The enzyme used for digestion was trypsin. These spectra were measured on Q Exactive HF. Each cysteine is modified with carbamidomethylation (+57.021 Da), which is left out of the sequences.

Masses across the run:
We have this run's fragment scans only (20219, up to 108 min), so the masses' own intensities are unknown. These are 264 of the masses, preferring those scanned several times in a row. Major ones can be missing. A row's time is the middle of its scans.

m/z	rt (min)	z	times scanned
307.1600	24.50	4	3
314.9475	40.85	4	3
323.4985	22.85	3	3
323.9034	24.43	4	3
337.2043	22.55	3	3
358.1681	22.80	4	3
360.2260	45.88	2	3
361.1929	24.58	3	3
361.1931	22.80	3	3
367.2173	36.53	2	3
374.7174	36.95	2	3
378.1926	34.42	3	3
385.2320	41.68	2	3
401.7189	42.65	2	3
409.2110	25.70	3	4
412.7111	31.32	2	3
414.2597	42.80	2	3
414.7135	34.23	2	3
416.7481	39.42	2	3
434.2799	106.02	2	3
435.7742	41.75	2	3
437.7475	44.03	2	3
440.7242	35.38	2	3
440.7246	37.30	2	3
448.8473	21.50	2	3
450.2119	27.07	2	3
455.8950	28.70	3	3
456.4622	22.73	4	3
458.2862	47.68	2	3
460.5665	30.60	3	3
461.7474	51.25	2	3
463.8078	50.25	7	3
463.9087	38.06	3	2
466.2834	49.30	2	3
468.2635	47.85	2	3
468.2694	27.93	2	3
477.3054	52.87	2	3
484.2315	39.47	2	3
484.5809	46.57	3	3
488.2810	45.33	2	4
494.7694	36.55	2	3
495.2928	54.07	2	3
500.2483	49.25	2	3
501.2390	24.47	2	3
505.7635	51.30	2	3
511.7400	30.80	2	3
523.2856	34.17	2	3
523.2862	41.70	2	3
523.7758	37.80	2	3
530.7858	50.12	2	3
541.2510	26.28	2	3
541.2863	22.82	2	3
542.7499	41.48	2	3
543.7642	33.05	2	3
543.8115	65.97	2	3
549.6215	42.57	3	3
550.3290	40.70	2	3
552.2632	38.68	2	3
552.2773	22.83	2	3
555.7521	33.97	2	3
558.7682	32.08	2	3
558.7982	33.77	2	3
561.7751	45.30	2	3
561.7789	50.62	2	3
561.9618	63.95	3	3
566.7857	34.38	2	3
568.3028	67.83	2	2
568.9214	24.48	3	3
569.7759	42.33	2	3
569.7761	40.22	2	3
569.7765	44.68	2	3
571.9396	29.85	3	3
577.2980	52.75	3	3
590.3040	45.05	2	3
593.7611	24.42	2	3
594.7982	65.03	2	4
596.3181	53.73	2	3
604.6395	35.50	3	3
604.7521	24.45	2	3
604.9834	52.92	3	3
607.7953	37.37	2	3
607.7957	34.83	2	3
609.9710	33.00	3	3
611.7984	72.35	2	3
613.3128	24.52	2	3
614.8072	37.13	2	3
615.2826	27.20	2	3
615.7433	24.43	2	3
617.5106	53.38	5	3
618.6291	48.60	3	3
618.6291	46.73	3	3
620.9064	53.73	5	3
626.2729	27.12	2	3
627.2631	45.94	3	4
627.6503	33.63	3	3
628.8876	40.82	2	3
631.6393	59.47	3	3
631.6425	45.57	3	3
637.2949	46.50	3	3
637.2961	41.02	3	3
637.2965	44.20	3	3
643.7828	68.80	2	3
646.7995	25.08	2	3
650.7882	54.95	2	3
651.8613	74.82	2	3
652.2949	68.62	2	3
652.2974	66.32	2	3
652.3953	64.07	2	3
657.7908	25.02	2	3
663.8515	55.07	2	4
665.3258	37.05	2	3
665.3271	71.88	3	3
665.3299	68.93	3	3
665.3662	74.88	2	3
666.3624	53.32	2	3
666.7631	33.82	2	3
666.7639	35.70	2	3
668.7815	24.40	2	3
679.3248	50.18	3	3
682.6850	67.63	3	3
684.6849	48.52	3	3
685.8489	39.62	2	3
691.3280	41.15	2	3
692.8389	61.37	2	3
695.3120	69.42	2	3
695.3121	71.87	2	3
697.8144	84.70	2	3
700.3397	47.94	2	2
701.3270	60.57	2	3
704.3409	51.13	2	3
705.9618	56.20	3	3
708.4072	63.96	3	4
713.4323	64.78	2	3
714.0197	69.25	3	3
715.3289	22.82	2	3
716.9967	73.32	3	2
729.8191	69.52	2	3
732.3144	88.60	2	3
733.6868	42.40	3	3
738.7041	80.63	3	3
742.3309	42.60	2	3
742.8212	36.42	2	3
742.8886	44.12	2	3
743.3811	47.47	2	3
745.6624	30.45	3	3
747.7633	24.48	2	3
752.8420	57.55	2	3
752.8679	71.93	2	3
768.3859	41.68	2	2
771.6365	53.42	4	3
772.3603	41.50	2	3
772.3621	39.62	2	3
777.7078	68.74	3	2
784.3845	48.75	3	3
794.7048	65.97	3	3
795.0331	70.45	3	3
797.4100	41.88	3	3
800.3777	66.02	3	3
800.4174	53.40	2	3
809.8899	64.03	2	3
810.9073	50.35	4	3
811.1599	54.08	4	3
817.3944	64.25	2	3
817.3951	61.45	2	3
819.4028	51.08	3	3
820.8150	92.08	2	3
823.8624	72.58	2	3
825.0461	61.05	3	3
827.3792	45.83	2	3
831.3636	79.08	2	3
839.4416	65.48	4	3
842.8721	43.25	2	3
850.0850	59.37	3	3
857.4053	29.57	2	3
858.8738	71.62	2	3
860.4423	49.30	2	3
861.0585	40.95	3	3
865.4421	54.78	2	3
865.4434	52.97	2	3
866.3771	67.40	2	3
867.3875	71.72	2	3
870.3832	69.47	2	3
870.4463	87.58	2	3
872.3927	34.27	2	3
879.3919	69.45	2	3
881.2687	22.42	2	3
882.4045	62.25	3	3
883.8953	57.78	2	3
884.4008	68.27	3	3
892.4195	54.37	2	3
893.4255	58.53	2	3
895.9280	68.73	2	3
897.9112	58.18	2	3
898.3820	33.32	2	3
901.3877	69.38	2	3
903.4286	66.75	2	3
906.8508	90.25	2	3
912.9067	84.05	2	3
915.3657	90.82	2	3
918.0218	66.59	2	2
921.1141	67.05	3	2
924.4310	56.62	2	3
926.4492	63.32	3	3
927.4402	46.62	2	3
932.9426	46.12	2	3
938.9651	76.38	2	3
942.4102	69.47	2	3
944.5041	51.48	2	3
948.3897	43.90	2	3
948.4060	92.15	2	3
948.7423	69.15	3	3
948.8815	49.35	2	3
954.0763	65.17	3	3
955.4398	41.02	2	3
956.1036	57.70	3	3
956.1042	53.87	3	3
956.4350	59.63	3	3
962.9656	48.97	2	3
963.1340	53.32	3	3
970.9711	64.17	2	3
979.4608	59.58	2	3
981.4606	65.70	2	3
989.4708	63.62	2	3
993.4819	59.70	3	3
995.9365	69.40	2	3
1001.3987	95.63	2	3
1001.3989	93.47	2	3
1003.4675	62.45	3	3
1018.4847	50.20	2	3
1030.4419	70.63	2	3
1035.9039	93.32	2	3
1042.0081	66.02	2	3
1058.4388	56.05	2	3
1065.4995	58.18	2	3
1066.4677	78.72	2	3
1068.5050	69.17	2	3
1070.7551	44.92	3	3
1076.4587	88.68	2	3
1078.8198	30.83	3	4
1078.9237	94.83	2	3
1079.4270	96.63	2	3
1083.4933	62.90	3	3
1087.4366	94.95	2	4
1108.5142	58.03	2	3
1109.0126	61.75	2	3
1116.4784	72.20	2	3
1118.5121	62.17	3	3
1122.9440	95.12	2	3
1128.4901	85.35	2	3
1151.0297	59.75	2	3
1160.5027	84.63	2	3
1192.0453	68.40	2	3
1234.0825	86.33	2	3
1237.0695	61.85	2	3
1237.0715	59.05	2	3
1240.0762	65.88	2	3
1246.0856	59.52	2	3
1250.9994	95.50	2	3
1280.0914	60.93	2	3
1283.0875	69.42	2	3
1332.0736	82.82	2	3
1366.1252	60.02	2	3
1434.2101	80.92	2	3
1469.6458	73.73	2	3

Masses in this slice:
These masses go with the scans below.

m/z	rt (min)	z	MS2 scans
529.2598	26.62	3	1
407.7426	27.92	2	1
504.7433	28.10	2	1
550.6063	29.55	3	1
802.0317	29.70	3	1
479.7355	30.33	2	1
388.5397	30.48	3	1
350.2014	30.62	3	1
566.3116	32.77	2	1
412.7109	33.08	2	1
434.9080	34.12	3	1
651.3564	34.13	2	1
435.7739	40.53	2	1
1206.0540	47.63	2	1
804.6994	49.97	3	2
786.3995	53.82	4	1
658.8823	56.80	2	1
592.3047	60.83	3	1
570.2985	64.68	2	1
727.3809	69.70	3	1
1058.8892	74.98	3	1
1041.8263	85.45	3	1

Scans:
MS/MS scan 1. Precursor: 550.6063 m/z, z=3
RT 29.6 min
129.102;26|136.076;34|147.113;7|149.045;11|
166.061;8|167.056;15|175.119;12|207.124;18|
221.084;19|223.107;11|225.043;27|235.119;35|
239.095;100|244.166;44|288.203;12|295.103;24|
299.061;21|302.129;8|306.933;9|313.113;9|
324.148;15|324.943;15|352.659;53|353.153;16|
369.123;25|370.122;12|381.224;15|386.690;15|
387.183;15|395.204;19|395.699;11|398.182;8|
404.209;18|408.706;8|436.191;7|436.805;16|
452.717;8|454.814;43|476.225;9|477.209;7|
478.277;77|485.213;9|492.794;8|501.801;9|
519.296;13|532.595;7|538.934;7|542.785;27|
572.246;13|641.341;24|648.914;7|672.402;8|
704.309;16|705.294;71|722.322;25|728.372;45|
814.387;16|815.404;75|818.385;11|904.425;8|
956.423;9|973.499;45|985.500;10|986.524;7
Rank 1: QEVHGNGLSSYPHPK
Conf.: 99%
Peak identities: y_1-H2O 129.10 | imm. Y 136.08 | y_1 147.11 | internal-PH-CO 207.12 | internal-PH 235.12 | y_2 244.17 | b_6-H2O 2+ 324.15 | b_7-H2O 2+ 352.66 | b_7-NH3 2+ 353.15 | y_3 381.22 | internal-YPH 398.18 | b_9-H2O 2+ 452.72 | b_4-H2O 476.23 | b_4-NH3 477.21 | y_4 478.28 | internal-SYPH 485.21 | y_5 641.34 | b_7-H2O 704.31 | b_7-NH3 705.29 | b_7 722.32 | y_6 728.37 | y_7 815.40 | b_8-NH3 818.39 | b_9-H2O 904.43

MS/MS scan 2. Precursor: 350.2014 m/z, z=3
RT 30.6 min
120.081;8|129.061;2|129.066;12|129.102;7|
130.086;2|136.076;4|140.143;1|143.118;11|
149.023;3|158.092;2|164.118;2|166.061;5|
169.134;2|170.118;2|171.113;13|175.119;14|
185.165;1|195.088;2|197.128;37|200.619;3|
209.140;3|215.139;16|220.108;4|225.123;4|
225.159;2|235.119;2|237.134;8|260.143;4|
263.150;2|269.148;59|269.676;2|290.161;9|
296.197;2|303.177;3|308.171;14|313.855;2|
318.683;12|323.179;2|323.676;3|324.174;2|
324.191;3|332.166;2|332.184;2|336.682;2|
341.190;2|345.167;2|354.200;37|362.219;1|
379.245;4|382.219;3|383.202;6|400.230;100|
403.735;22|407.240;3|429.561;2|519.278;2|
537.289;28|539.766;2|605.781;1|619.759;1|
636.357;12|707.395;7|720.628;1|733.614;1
Rank 1: EIVAVHPQR
Conf.: 99%
Peak identities: internal-VA-CO 143.12 | y_1-NH3 158.09 | internal-VA 171.11 | y_1 175.12 | y_3 2+ 200.62 | internal-VH-CO 209.14 | a_2 215.14 | b_2-H2O 225.12 | internal-HP 235.12 | internal-VH 237.13 | y_4 2+ 269.15 | y_2 303.18 | internal-AVH 308.17 | y_5 2+ 318.68 | b_3-H2O 324.19 | y_6 2+ 354.20 | y_3-H2O 382.22 | y_3-NH3 383.20 | y_3 400.23 | y_7 2+ 403.74 | internal-VAVH 407.24 | y_4-H2O 519.28 | y_4 537.29 | y_5 636.36 | y_6 707.40

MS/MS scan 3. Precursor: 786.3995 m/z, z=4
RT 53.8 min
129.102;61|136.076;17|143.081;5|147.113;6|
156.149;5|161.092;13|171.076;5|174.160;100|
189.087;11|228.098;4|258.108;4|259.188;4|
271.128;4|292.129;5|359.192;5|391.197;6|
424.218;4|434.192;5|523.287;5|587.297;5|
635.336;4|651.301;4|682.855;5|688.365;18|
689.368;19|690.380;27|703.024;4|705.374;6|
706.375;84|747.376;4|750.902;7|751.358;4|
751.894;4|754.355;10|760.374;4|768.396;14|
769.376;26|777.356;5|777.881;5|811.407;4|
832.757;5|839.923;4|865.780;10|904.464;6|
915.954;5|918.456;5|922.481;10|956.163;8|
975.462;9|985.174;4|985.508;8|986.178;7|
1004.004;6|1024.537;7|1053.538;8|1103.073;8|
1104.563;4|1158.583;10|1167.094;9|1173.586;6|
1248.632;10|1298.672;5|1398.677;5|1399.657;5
Rank 1: TSSTGLVYQVVEAGKGEAPKDSDTVVVNYK as its M+1 isotope
Conf.: 55%
Also possible: TSSTGLVYQ(+0.98)VVEAGKGEAPKDSDTVVVNYK (20%)
Deamidation and a 13C precursor both add about 1 Da.
Peak identities under the best match: y_1-H2O 129.10 | imm. Y 136.08 | y_1 147.11 | a_2 161.09 | b_2-H2O 171.08 | b_2 189.09 | b_3-H2O 258.11 | internal-STGL 359.19 | internal-VYQ 391.20 | y_3 424.22 | b_5 434.19 | y_4 523.29 | y_12 2+ 682.86 | b_15-H2O 2+ 751.89 | y_15 2+ 811.41 | y_23 3+ 832.76 | y_24 3+ 865.78 | y_26 3+ 922.48 | y_27 3+ 956.16 | y_28 3+ 985.17 | y_28 3+ 13C 985.51 | y_19 2+ 1004.00 | y_9 1024.54 | y_20 2+ 1053.54 | y_22-NH3 2+ 1158.58 | y_22 2+ 1167.09 | y_23 2+ 1248.63

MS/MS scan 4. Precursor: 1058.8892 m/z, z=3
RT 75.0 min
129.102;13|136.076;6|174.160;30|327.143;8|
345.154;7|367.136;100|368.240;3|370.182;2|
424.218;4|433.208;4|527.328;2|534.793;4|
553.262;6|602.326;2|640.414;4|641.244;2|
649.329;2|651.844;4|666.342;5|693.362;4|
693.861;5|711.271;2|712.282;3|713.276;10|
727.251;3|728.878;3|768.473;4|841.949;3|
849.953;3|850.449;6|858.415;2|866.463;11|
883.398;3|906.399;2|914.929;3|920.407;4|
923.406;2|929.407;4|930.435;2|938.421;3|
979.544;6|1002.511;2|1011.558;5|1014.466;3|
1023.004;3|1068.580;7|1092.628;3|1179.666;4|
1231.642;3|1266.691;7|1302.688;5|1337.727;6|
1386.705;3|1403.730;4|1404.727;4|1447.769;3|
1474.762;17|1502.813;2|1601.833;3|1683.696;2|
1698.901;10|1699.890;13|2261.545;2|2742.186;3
Rank 1: RVASLLQQDGYATAPTYASSLISIIEYNK as its M+2 isotope
Conf.: 99%
Peak identities: y_1-H2O 129.10 | imm. Y 136.08 | y_3 424.22 | internal-APTY 433.21 | b_5 527.33 | b_10 2+ 534.79 | y_4 553.26 | b_6 640.41 | b_12 2+ 651.84 | y_5 666.34 | b_13-H2O 2+ 693.36 | b_13-NH3 2+ 693.86 | b_14-H2O 2+ 728.88 | b_7 768.47 | y_15 2+ 849.95 | y_15 2+ 13C 850.45 | y_7 866.46 | y_8 979.54 | b_9 1011.56 | b_10 1068.58 | y_9 1092.63 | y_10 1179.67 | b_11 1231.64 | y_11 1266.69 | b_12 1302.69 | y_12 1337.73 | b_13-NH3 1386.71 | b_13 1403.73 | b_13 13C 1404.73 | b_14 1474.76 | y_14 1601.83 | y_15 1698.90 | y_15 13C 1699.89

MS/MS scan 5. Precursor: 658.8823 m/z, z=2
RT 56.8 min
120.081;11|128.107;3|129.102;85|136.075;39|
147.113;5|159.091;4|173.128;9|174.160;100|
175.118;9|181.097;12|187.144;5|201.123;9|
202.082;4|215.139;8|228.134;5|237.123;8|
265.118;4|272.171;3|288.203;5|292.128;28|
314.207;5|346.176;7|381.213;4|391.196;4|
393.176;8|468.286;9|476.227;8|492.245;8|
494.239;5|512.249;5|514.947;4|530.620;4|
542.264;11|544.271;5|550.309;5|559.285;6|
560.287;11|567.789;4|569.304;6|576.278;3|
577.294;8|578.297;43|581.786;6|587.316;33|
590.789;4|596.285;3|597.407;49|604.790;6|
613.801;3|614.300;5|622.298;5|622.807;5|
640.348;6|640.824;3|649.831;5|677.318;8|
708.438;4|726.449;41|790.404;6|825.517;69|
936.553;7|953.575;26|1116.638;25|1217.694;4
Rank 1: VTYQVEPLVLR
Conf.: 99%
Peak identities: imm. Y 136.08 | a_2 173.13 | y_1 175.12 | b_2 201.12 | y_2 288.20 | b_3-H2O 346.18 | internal-YQV 391.20 | internal-TYQ 393.18 | y_8-H2O 2+ 468.29 | b_4 492.25 | y_9-NH3 2+ 550.31 | y_5 597.41 | y_6-H2O 708.44 | y_6 726.45 | y_7 825.52 | y_8-NH3 936.55 | y_8 953.58 | y_9 1116.64 | y_10 1217.69

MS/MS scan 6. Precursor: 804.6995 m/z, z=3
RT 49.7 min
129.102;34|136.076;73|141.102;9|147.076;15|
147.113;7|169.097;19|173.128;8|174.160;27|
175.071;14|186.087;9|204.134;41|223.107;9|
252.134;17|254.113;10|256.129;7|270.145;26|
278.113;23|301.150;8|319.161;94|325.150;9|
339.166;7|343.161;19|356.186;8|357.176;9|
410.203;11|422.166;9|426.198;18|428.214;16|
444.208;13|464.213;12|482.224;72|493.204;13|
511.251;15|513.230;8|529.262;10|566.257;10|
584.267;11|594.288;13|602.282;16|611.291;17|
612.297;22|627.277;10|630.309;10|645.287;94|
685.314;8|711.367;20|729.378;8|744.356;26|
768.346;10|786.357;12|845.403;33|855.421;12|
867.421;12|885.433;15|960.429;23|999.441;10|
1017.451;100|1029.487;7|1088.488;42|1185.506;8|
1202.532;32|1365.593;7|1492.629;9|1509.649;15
Rank 1: SSPATSATTVGSYNAGDTVYYN(+0.98)GK
Conf.: 99%
Peak identities: y_1-H2O 129.10 | imm. Y 136.08 | internal-PA-CO 141.10 | a_2 147.08 | y_1 147.11 | internal-PA 169.10 | b_2 175.07 | internal-NA 186.09 | y_2 204.13 | internal-PAT-H2O 252.13 | b_3-H2O 254.11 | internal-SPA 256.13 | internal-PAT 270.15 | internal-YN 278.11 | y_3-H2O 301.15 | y_3 319.16 | b_4-H2O 325.15 | b_4 343.16 | internal-SPAT 357.18 | internal-GSYN 422.17 | b_5-H2O 426.20 | internal-PATSA 428.21 | b_5 444.21 | y_4-H2O 464.21 | y_4 482.22 | b_6-H2O 513.23 | internal-PATSAT 529.26 | b_7-H2O 584.27 | b_7 602.28 | y_5 645.29 | b_8-H2O 685.31 | y_6 744.36 | b_9-H2O 786.36 | y_7 845.40 | b_10-H2O 885.43 | y_8 960.43 | y_9-H2O 999.44 | y_9 1017.45 | b_12-H2O 1029.49 | y_10 1088.49 | y_11-NH3 1185.51 | y_11 1202.53 | y_12 1365.59 | y_14-NH3 1492.63 | y_14 1509.65

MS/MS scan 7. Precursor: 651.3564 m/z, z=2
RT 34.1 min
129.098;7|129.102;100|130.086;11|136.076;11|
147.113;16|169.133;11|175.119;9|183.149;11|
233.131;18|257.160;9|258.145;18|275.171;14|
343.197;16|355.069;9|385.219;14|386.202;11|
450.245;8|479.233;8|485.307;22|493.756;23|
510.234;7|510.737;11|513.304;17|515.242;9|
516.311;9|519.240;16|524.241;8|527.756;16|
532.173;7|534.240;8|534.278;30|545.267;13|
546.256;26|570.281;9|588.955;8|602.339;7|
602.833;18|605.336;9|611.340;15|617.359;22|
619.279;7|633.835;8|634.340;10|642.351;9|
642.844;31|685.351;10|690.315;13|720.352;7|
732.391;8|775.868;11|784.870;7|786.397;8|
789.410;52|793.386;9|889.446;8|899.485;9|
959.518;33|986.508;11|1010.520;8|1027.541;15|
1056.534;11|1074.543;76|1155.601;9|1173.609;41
Rank 1: KVDGIGDTLQQK
Conf.: 99%
Peak identities: y_1-H2O 129.10 | y_1-NH3 130.09 | y_1 147.11 | y_2-H2O 257.16 | y_2-NH3 258.15 | y_2 275.17 | b_3 343.20 | y_3-H2O 385.22 | y_3-NH3 386.20 | b_9 2+ 450.25 | a_5 485.31 | b_5 513.30 | y_4 516.31 | y_5 617.36 | p-H2O 2+ 642.35 | p-NH3 2+ 642.84 | b_7 685.35 | y_6 732.39 | b_8 786.40 | y_7 789.41 | b_9 899.49 | y_9 959.52 | b_10-NH3 1010.52 | b_10 1027.54 | y_10-H2O 1056.53 | y_10 1074.54 | b_11 1155.60 | y_11 1173.61

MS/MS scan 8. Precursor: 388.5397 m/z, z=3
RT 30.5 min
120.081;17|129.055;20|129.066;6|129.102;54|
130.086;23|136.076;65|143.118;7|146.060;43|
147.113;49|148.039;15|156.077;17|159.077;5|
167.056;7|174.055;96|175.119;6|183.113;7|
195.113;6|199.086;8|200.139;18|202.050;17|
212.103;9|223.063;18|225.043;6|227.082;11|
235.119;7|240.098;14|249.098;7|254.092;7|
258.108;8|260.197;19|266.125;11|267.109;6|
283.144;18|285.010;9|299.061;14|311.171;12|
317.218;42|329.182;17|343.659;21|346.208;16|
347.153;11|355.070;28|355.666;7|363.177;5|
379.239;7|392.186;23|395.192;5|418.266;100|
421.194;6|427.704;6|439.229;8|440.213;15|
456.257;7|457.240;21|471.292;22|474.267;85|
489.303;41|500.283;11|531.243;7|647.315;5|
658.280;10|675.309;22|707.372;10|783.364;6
Rank 1: KAEQW(+31.99)ATGLK
Conf.: 90%
Peak identities: y_1-H2O 129.10 | y_1-NH3 130.09 | y_1 147.11 | b_2-NH3 183.11 | b_2 200.14 | y_2 260.20 | b_3-H2O 311.17 | y_3 317.22 | b_3 329.18 | y_4 418.27 | b_4-H2O 439.23 | b_4-NH3 440.21 | b_4 457.24 | y_5-H2O 471.29 | y_5 489.30 | a_5 647.32 | b_5-NH3 658.28 | b_5 675.31 | y_6 707.37

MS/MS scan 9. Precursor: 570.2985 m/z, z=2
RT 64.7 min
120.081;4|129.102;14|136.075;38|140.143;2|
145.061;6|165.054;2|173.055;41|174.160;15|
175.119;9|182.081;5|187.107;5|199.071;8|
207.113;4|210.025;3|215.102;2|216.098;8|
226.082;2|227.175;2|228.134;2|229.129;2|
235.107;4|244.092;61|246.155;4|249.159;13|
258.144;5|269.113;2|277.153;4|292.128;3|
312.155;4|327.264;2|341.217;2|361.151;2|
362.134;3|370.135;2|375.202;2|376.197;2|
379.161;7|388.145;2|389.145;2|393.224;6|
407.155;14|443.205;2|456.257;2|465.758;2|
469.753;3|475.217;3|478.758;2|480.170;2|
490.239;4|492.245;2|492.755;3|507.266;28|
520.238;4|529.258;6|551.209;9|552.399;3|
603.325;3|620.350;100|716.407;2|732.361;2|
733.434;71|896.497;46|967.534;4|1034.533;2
Rank 1: DGAYILNFAR
Conf.: 99%
Peak identities: imm. F 120.08 | imm. Y 136.08 | a_2 145.06 | b_2 173.06 | y_1 175.12 | internal-AY-CO 207.11 | a_3 216.10 | b_3-H2O 226.08 | internal-IL 227.18 | internal-LN 228.13 | y_2-NH3 229.13 | internal-AY 235.11 | b_3 244.09 | y_2 246.16 | internal-YI-CO 249.16 | internal-YI 277.15 | internal-GAY 292.13 | internal-ILN 341.22 | internal-LNF 375.20 | y_3-NH3 376.20 | a_4 379.16 | b_4-H2O 389.15 | y_3 393.22 | b_4 407.16 | y_4-NH3 490.24 | a_5 492.25 | y_4 507.27 | b_5 520.24 | y_5-NH3 603.33 | y_5 620.35 | y_6-NH3 716.41 | y_6 733.43 | y_7 896.50 | y_8 967.53

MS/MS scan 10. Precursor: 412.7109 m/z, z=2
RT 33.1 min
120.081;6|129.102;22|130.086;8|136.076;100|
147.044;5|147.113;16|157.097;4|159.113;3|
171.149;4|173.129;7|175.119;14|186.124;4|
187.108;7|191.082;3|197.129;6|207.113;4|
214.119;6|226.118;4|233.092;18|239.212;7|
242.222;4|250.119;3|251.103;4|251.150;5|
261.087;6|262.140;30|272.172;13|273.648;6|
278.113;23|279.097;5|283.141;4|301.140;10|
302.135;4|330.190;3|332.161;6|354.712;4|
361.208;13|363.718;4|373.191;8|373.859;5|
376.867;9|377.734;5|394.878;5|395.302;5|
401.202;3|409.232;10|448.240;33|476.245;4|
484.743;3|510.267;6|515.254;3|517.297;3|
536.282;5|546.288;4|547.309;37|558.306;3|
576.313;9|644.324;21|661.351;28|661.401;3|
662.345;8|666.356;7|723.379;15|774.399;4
Rank 1: YNVSVDK
Conf.: 99%
Peak identities: y_1-H2O 129.10 | y_1-NH3 130.09 | imm. Y 136.08 | y_1 147.11 | internal-VS-CO 159.11 | internal-NV-CO 186.12 | internal-VS 187.11 | internal-NV 214.12 | a_2 250.12 | b_2-NH3 261.09 | y_2 262.14 | b_2 278.11 | internal-SVD 302.14 | y_3 361.21 | internal-VSVD 401.20 | y_4 448.24 | y_5 547.31 | y_6-NH3 644.32 | y_6 661.35

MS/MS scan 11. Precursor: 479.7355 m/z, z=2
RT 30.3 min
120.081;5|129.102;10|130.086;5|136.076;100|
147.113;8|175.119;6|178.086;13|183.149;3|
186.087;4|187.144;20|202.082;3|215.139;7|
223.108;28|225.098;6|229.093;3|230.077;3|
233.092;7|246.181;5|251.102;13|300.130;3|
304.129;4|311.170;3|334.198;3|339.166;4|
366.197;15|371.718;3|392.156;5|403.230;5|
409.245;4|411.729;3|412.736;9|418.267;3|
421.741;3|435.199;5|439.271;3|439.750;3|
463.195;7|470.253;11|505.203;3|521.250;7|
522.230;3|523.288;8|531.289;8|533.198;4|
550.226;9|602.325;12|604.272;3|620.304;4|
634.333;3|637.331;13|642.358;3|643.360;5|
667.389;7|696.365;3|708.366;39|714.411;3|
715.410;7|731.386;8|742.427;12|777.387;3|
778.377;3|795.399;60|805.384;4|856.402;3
Rank 1: YSANNYVK
Conf.: 99%
Peak identities: y_1-H2O 129.10 | y_1-NH3 130.09 | imm. Y 136.08 | y_1 147.11 | internal-AN 186.09 | a_2 223.11 | internal-NN 229.09 | b_2-H2O 233.09 | y_2 246.18 | b_2 251.10 | internal-ANN 300.13 | b_3-H2O 304.13 | internal-NNY 392.16 | y_3 409.25 | internal-ANNY 463.20 | a_5 522.23 | y_4 523.29 | b_5-NH3 533.20 | b_5 550.23 | y_5-NH3 620.30 | y_5 637.33 | y_6 708.37 | y_7-H2O 777.39 | y_7-NH3 778.38 | y_7 795.40

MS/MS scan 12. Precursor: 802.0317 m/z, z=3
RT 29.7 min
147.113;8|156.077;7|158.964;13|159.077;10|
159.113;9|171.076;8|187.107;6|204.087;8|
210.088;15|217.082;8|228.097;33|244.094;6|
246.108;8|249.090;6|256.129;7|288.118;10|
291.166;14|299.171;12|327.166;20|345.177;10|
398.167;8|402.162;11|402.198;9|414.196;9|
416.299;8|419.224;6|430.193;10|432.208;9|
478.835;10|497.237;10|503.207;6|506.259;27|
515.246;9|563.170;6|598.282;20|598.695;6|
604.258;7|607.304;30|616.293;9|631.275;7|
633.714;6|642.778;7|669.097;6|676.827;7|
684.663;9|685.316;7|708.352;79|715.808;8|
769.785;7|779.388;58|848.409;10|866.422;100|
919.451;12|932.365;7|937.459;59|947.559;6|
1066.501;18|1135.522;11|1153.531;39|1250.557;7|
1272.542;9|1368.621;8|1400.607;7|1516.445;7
Rank 1: ASSVSTTSANESQSEASATTSQGSK as its M+1 isotope
Conf.: 99%
Peak identities: y_1 147.11 | b_2 159.08 | internal-SV-CO 159.11 | internal-SV 187.11 | internal-ES 217.08 | b_3-H2O 228.10 | internal-NE 244.09 | b_3 246.11 | internal-SEA 288.12 | y_3 291.17 | b_4-H2O 327.17 | b_4 345.18 | internal-SANE 402.16 | y_4-NH3 402.20 | b_5-H2O 414.20 | y_4 419.22 | b_5 432.21 | y_5 506.26 | b_6-H2O 515.25 | y_6 607.30 | b_7-H2O 616.29 | y_7 708.35 | y_8 779.39 | y_9-H2O 848.41 | y_9 866.42 | y_10-H2O 919.45 | y_10 937.46 | y_11 1066.50 | y_12-H2O 1135.52 | y_12 1153.53 | b_13 1250.56 | y_14 1368.62

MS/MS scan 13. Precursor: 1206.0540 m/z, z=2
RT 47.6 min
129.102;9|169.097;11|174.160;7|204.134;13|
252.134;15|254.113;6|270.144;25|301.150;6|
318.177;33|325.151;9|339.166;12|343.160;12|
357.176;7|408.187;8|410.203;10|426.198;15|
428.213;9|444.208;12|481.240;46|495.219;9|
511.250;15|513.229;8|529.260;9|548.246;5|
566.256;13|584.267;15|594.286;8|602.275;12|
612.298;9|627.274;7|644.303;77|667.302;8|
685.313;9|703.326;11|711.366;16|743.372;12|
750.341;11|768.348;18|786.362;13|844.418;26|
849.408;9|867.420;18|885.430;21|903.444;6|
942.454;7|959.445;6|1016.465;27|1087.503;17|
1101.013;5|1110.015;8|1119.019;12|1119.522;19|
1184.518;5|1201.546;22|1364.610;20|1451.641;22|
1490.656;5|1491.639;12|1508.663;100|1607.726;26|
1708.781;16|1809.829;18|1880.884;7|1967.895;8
Relative to scan 6, the neutral mass is about 0.98 Da lighter. The peaks in common include that scan's b_4, b_5, b_7 and y_2. Moved by the same mass: scan 6's y_3 to 318.18, y_4 to 481.24, y_5 to 644.30, y_6 to 743.37, y_7 to 844.42.
Rank 1: SSPATSATTVGSYNAGDTVYYNGK
Conf.: 99%
Peak identities: y_1-H2O 129.10 | internal-PA 169.10 | y_2 204.13 | internal-PAT-H2O 252.13 | b_3-H2O 254.11 | internal-PAT 270.14 | y_3-NH3 301.15 | y_3 318.18 | b_4-H2O 325.15 | b_4 343.16 | internal-SPAT 357.18 | b_5-H2O 426.20 | internal-PATSA 428.21 | b_5 444.21 | y_4 481.24 | b_6-H2O 513.23 | internal-PATSAT 529.26 | b_7-H2O 584.27 | b_7 602.28 | y_5-NH3 627.27 | y_5 644.30 | b_8-H2O 685.31 | b_8 703.33 | y_6 743.37 | b_9-H2O 786.36 | y_7 844.42 | b_10-H2O 885.43 | b_10 903.44 | b_11-H2O 942.45 | y_8 959.45 | y_9 1016.47 | y_10 1087.50 | y_22-H2O 2+ 1110.02 | y_22 2+ 1119.02 | y_22 2+ 13C 1119.52 | y_11-NH3 1184.52 | y_11 1201.55 | y_12 1364.61 | y_13 1451.64 | y_14-H2O 1490.66 | y_14-NH3 1491.64 | y_14 1508.66 | y_15 1607.73 | y_16 1708.78 | y_17 1809.83 | y_19 1967.90

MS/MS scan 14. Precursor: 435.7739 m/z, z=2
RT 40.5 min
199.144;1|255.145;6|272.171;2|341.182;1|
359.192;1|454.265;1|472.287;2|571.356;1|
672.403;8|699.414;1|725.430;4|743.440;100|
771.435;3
Rank 1: no reliable match

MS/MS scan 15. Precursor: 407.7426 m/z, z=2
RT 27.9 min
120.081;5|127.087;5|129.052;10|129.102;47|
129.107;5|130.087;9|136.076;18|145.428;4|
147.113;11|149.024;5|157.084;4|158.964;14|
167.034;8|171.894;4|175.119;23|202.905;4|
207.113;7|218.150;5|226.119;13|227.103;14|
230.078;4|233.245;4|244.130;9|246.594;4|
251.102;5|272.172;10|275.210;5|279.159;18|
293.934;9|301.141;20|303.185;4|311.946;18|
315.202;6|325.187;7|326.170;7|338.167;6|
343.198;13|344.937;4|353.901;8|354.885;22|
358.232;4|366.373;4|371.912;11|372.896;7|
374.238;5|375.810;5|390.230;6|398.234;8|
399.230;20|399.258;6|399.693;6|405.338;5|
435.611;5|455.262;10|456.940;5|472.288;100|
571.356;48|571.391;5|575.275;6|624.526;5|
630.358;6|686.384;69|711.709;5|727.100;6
Rank 1: KDVPSLR
Conf.: 95%
Peak identities: y_1 175.12 | b_2-H2O 226.12 | b_2-NH3 227.10 | b_2 244.13 | a_3 315.20 | b_3-H2O 325.19 | b_3-NH3 326.17 | b_3 343.20 | p-NH3 2+ 399.23 | y_4-NH3 455.26 | y_4 472.29 | y_5 571.36 | y_6 686.38

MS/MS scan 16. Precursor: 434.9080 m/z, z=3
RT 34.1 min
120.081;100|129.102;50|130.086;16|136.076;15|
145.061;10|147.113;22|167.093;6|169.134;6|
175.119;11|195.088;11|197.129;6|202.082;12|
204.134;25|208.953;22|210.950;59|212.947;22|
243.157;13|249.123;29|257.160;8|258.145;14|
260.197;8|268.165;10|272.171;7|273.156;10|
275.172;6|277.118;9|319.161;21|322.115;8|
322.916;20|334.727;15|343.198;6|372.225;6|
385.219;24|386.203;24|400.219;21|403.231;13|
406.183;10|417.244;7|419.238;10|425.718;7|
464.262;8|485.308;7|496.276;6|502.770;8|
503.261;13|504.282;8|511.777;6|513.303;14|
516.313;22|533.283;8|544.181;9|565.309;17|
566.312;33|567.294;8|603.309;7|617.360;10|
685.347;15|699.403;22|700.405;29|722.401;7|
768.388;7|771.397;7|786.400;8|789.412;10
Rank 1: KVDGIGDTLQQK as its M+1 isotope
Conf.: 99%
Peak identities: y_1-H2O 129.10 | y_1-NH3 130.09 | y_1 147.11 | y_2-H2O 257.16 | y_2-NH3 258.15 | y_2 275.17 | b_3 343.20 | a_4 372.23 | y_3-H2O 385.22 | y_3-NH3 386.20 | b_4 400.22 | y_3 403.23 | a_5 485.31 | b_5-NH3 496.28 | b_5 513.30 | y_4 516.31 | y_5 617.36 | b_7 685.35 | b_8-H2O 768.39 | y_7-H2O 771.40 | b_8 786.40 | y_7 789.41

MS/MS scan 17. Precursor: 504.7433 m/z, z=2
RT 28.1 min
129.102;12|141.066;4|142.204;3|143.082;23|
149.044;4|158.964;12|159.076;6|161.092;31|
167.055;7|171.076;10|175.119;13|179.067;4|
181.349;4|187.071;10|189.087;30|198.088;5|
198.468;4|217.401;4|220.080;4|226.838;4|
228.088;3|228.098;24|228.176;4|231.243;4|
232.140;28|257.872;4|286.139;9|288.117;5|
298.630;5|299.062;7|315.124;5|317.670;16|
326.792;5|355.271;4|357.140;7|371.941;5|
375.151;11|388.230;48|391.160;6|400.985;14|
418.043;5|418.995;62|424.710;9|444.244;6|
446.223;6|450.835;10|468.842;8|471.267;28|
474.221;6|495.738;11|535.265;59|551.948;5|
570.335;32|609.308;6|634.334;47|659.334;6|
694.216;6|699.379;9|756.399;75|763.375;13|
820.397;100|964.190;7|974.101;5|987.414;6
Rank 1: STGEVM(+15.99)GVGR
Conf.: 99%
Peak identities: internal-TG-H2O 141.07 | internal-TG 159.08 | a_2 161.09 | b_2-H2O 171.08 | y_1 175.12 | internal-GE 187.07 | b_2 189.09 | b_3-H2O 228.10 | y_2 232.14 | internal-GEV 286.14 | internal-TGE 288.12 | y_6 2+ 317.67 | b_4-H2O 357.14 | b_4 375.15 | y_4 388.23 | a_5 446.22 | y_5-CH4SO 471.27 | b_5 474.22 | p-H2O 2+ 495.74 | y_5 535.27 | y_6-CH4SO 570.34 | y_6 634.33 | y_7-CH4SO 699.38 | y_8-CH4SO 756.40 | y_7 763.38 | y_8 820.40

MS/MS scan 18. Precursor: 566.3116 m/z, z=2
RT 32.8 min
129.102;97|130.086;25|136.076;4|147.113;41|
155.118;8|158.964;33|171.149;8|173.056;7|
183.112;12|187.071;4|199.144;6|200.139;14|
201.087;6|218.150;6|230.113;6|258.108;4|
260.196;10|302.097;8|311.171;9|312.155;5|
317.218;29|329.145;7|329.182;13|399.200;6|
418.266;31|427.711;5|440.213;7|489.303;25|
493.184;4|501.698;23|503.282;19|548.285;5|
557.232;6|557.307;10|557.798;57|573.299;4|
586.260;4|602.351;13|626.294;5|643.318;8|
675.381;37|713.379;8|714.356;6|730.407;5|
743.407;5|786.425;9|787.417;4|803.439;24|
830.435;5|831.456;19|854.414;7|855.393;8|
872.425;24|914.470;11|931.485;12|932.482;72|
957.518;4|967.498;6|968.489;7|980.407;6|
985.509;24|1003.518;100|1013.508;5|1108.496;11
Relative to scan 8, this peptide measures about 31.99 Da lighter. Shared peaks include scan 8's b_2, b_3, y_1, y_2, y_3, y_4 and y_5. Shifted by that mass: that scan's b_5 to 643.32, y_6 to 675.38.
Rank 1: KAEQWATGLK
Conf.: 99%
Peak identities: y_1-H2O 129.10 | y_1-NH3 130.09 | y_1 147.11 | b_2-NH3 183.11 | b_2 200.14 | internal-AE 201.09 | internal-ATG 230.11 | internal-EQ 258.11 | y_2 260.20 | b_3-H2O 311.17 | b_3-NH3 312.16 | y_3 317.22 | internal-AEQ 329.15 | b_3 329.18 | b_7-H2O 2+ 399.20 | y_4 418.27 | b_8-H2O 2+ 427.71 | b_4-NH3 440.21 | y_5 489.30 | p-H2O 2+ 557.31 | p-NH3 2+ 557.80 | b_5-NH3 626.29 | b_5 643.32 | y_6 675.38 | b_6 714.36 | y_7 803.44 | b_8-H2O 854.41 | b_8-NH3 855.39 | b_8 872.43 | y_8-H2O 914.47 | y_8 932.48 | a_9 957.52 | b_9-H2O 967.50 | b_9-NH3 968.49 | b_9 985.51 | y_9 1003.52

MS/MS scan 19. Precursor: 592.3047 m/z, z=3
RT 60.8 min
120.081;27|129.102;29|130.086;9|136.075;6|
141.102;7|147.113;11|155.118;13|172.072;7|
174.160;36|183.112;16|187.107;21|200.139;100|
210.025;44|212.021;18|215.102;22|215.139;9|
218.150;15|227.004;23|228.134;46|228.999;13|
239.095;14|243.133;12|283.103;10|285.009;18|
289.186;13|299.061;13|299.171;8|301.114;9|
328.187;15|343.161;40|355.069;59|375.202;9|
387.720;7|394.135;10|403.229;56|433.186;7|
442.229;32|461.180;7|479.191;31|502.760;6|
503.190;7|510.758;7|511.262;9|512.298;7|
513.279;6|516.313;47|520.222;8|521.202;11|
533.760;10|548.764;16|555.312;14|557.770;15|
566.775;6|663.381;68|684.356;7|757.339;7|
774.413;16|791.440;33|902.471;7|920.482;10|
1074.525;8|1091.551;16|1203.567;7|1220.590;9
Rank 1: unidentified

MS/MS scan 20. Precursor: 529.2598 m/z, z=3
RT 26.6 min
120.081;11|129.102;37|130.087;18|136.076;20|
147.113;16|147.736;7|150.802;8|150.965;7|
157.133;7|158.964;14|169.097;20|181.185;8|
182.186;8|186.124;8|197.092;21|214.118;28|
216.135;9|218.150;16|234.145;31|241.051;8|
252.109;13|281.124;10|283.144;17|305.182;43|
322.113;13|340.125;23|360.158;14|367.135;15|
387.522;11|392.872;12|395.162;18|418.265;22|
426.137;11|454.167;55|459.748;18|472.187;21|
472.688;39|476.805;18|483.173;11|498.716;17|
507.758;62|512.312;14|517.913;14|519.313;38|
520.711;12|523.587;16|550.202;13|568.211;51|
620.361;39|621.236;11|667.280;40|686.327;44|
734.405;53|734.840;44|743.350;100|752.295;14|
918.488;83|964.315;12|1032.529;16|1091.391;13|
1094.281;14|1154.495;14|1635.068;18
Rank 1: VNSDHNPSNTTLASK as its M+1 isotope
Conf.: 99%
Peak identities: y_1-H2O 129.10 | y_1-NH3 130.09 | y_1 147.11 | a_2 186.12 | b_2-NH3 197.09 | b_2 214.12 | y_2-H2O 216.14 | y_2 234.15 | internal-HN 252.11 | y_3 305.18 | internal-SDH-H2O 322.11 | internal-SDH 340.13 | internal-DHN 367.14 | y_4 418.27 | internal-NSDH 454.17 | y_9 2+ 459.75 | y_5 519.31 | y_6 620.36 | b_6 667.28 | y_13 2+ 686.33 | y_7 734.41 | y_14-NH3 2+ 734.84 | y_14 2+ 743.35 | y_9 918.49 | y_10 1032.53

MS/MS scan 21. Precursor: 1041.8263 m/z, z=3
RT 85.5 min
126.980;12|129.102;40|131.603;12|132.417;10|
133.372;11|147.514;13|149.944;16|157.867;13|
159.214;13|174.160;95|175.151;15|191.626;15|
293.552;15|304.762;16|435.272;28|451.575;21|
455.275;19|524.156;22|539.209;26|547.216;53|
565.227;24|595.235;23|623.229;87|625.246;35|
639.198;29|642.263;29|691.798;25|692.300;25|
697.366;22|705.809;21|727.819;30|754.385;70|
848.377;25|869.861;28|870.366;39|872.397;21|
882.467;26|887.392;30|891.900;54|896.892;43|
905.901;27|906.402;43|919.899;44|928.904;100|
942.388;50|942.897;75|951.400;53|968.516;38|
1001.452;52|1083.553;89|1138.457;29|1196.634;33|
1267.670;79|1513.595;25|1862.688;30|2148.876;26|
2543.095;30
Rank 1: DIDENRTEYM(+15.99)VASESVALDTLGFDFLR as its M+1 isotope
Conf.: 90%
Peak identities: y_3 435.27 | b_10 2+ 642.26 | b_11 2+ 691.80 | b_11 2+ 13C 692.30 | y_5 697.37 | y_6 754.39 | b_15-H2O 2+ 869.86 | b_15-NH3 2+ 870.37 | b_16-NH3 2+ 919.90 | y_8 968.52 | y_9 1083.55 | y_10 1196.63 | y_11 1267.67

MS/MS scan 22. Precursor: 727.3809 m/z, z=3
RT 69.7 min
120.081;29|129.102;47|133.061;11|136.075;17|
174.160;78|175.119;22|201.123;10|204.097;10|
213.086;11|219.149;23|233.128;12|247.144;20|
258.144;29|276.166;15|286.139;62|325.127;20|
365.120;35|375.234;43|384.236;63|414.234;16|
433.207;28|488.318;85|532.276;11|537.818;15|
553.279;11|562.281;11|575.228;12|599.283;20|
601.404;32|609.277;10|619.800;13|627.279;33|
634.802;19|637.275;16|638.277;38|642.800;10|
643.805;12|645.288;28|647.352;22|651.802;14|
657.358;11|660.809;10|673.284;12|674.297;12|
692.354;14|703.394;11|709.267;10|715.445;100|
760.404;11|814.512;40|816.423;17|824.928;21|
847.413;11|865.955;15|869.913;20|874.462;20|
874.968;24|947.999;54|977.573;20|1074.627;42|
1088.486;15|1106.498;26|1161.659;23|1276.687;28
Rank 1: DGIFVEDKDSPYVNLIVTR
Conf.: 99%
Peak identities: imm. F 120.08 | imm. Y 136.08 | y_1 175.12 | internal-VT 201.12 | internal-FV-CO 219.15 | internal-FV 247.14 | a_3 258.14 | y_2 276.17 | b_3 286.14 | y_3 375.23 | b_4 433.21 | y_4 488.32 | b_5 532.28 | y_9 2+ 537.82 | y_5 601.40 | y_6 715.45 | y_13 2+ 760.40 | y_7 814.51 | y_14-NH3 2+ 816.42 | y_14 2+ 824.93 | y_15-NH3 2+ 865.96 | y_15 2+ 874.46 | y_15 2+ 13C 874.97 | y_16 2+ 948.00 | y_8 977.57 | y_9 1074.63 | b_10-H2O 1088.49 | b_10 1106.50 | y_10 1161.66 | y_11 1276.69

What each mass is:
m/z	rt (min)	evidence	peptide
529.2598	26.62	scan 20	VNSDHNPSNTTLASK as its M+1 isotope
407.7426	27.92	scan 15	KDVPSLR
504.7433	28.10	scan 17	STGEVM(+15.99)GVGR
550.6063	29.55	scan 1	QEVHGNGLSSYPHPK
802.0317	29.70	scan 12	ASSVSTTSANESQSEASATTSQGSK as its M+1 isotope
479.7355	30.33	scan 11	YSANNYVK
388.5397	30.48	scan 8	KAEQW(+31.99)ATGLK
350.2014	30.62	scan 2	EIVAVHPQR
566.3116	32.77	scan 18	KAEQWATGLK
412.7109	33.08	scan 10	YNVSVDK
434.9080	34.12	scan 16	KVDGIGDTLQQK as its M+1 isotope
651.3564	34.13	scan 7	KVDGIGDTLQQK
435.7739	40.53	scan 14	unassigned
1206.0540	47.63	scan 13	SSPATSATTVGSYNAGDTVYYNGK
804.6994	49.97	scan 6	SSPATSATTVGSYNAGDTVYYN(+0.98)GK
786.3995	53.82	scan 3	TSSTGLVYQVVEAGKGEAPKDSDTVVVNYK as its M+1 isotope (uncertain)
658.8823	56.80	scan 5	VTYQVEPLVLR
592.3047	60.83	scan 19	unassigned
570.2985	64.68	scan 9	DGAYILNFAR
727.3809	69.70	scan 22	DGIFVEDKDSPYVNLIVTR
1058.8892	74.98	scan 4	RVASLLQQDGYATAPTYASSLISIIEYNK as its M+2 isotope
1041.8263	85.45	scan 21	DIDENRTEYM(+15.99)VASESVALDTLGFDFLR as its M+1 isotope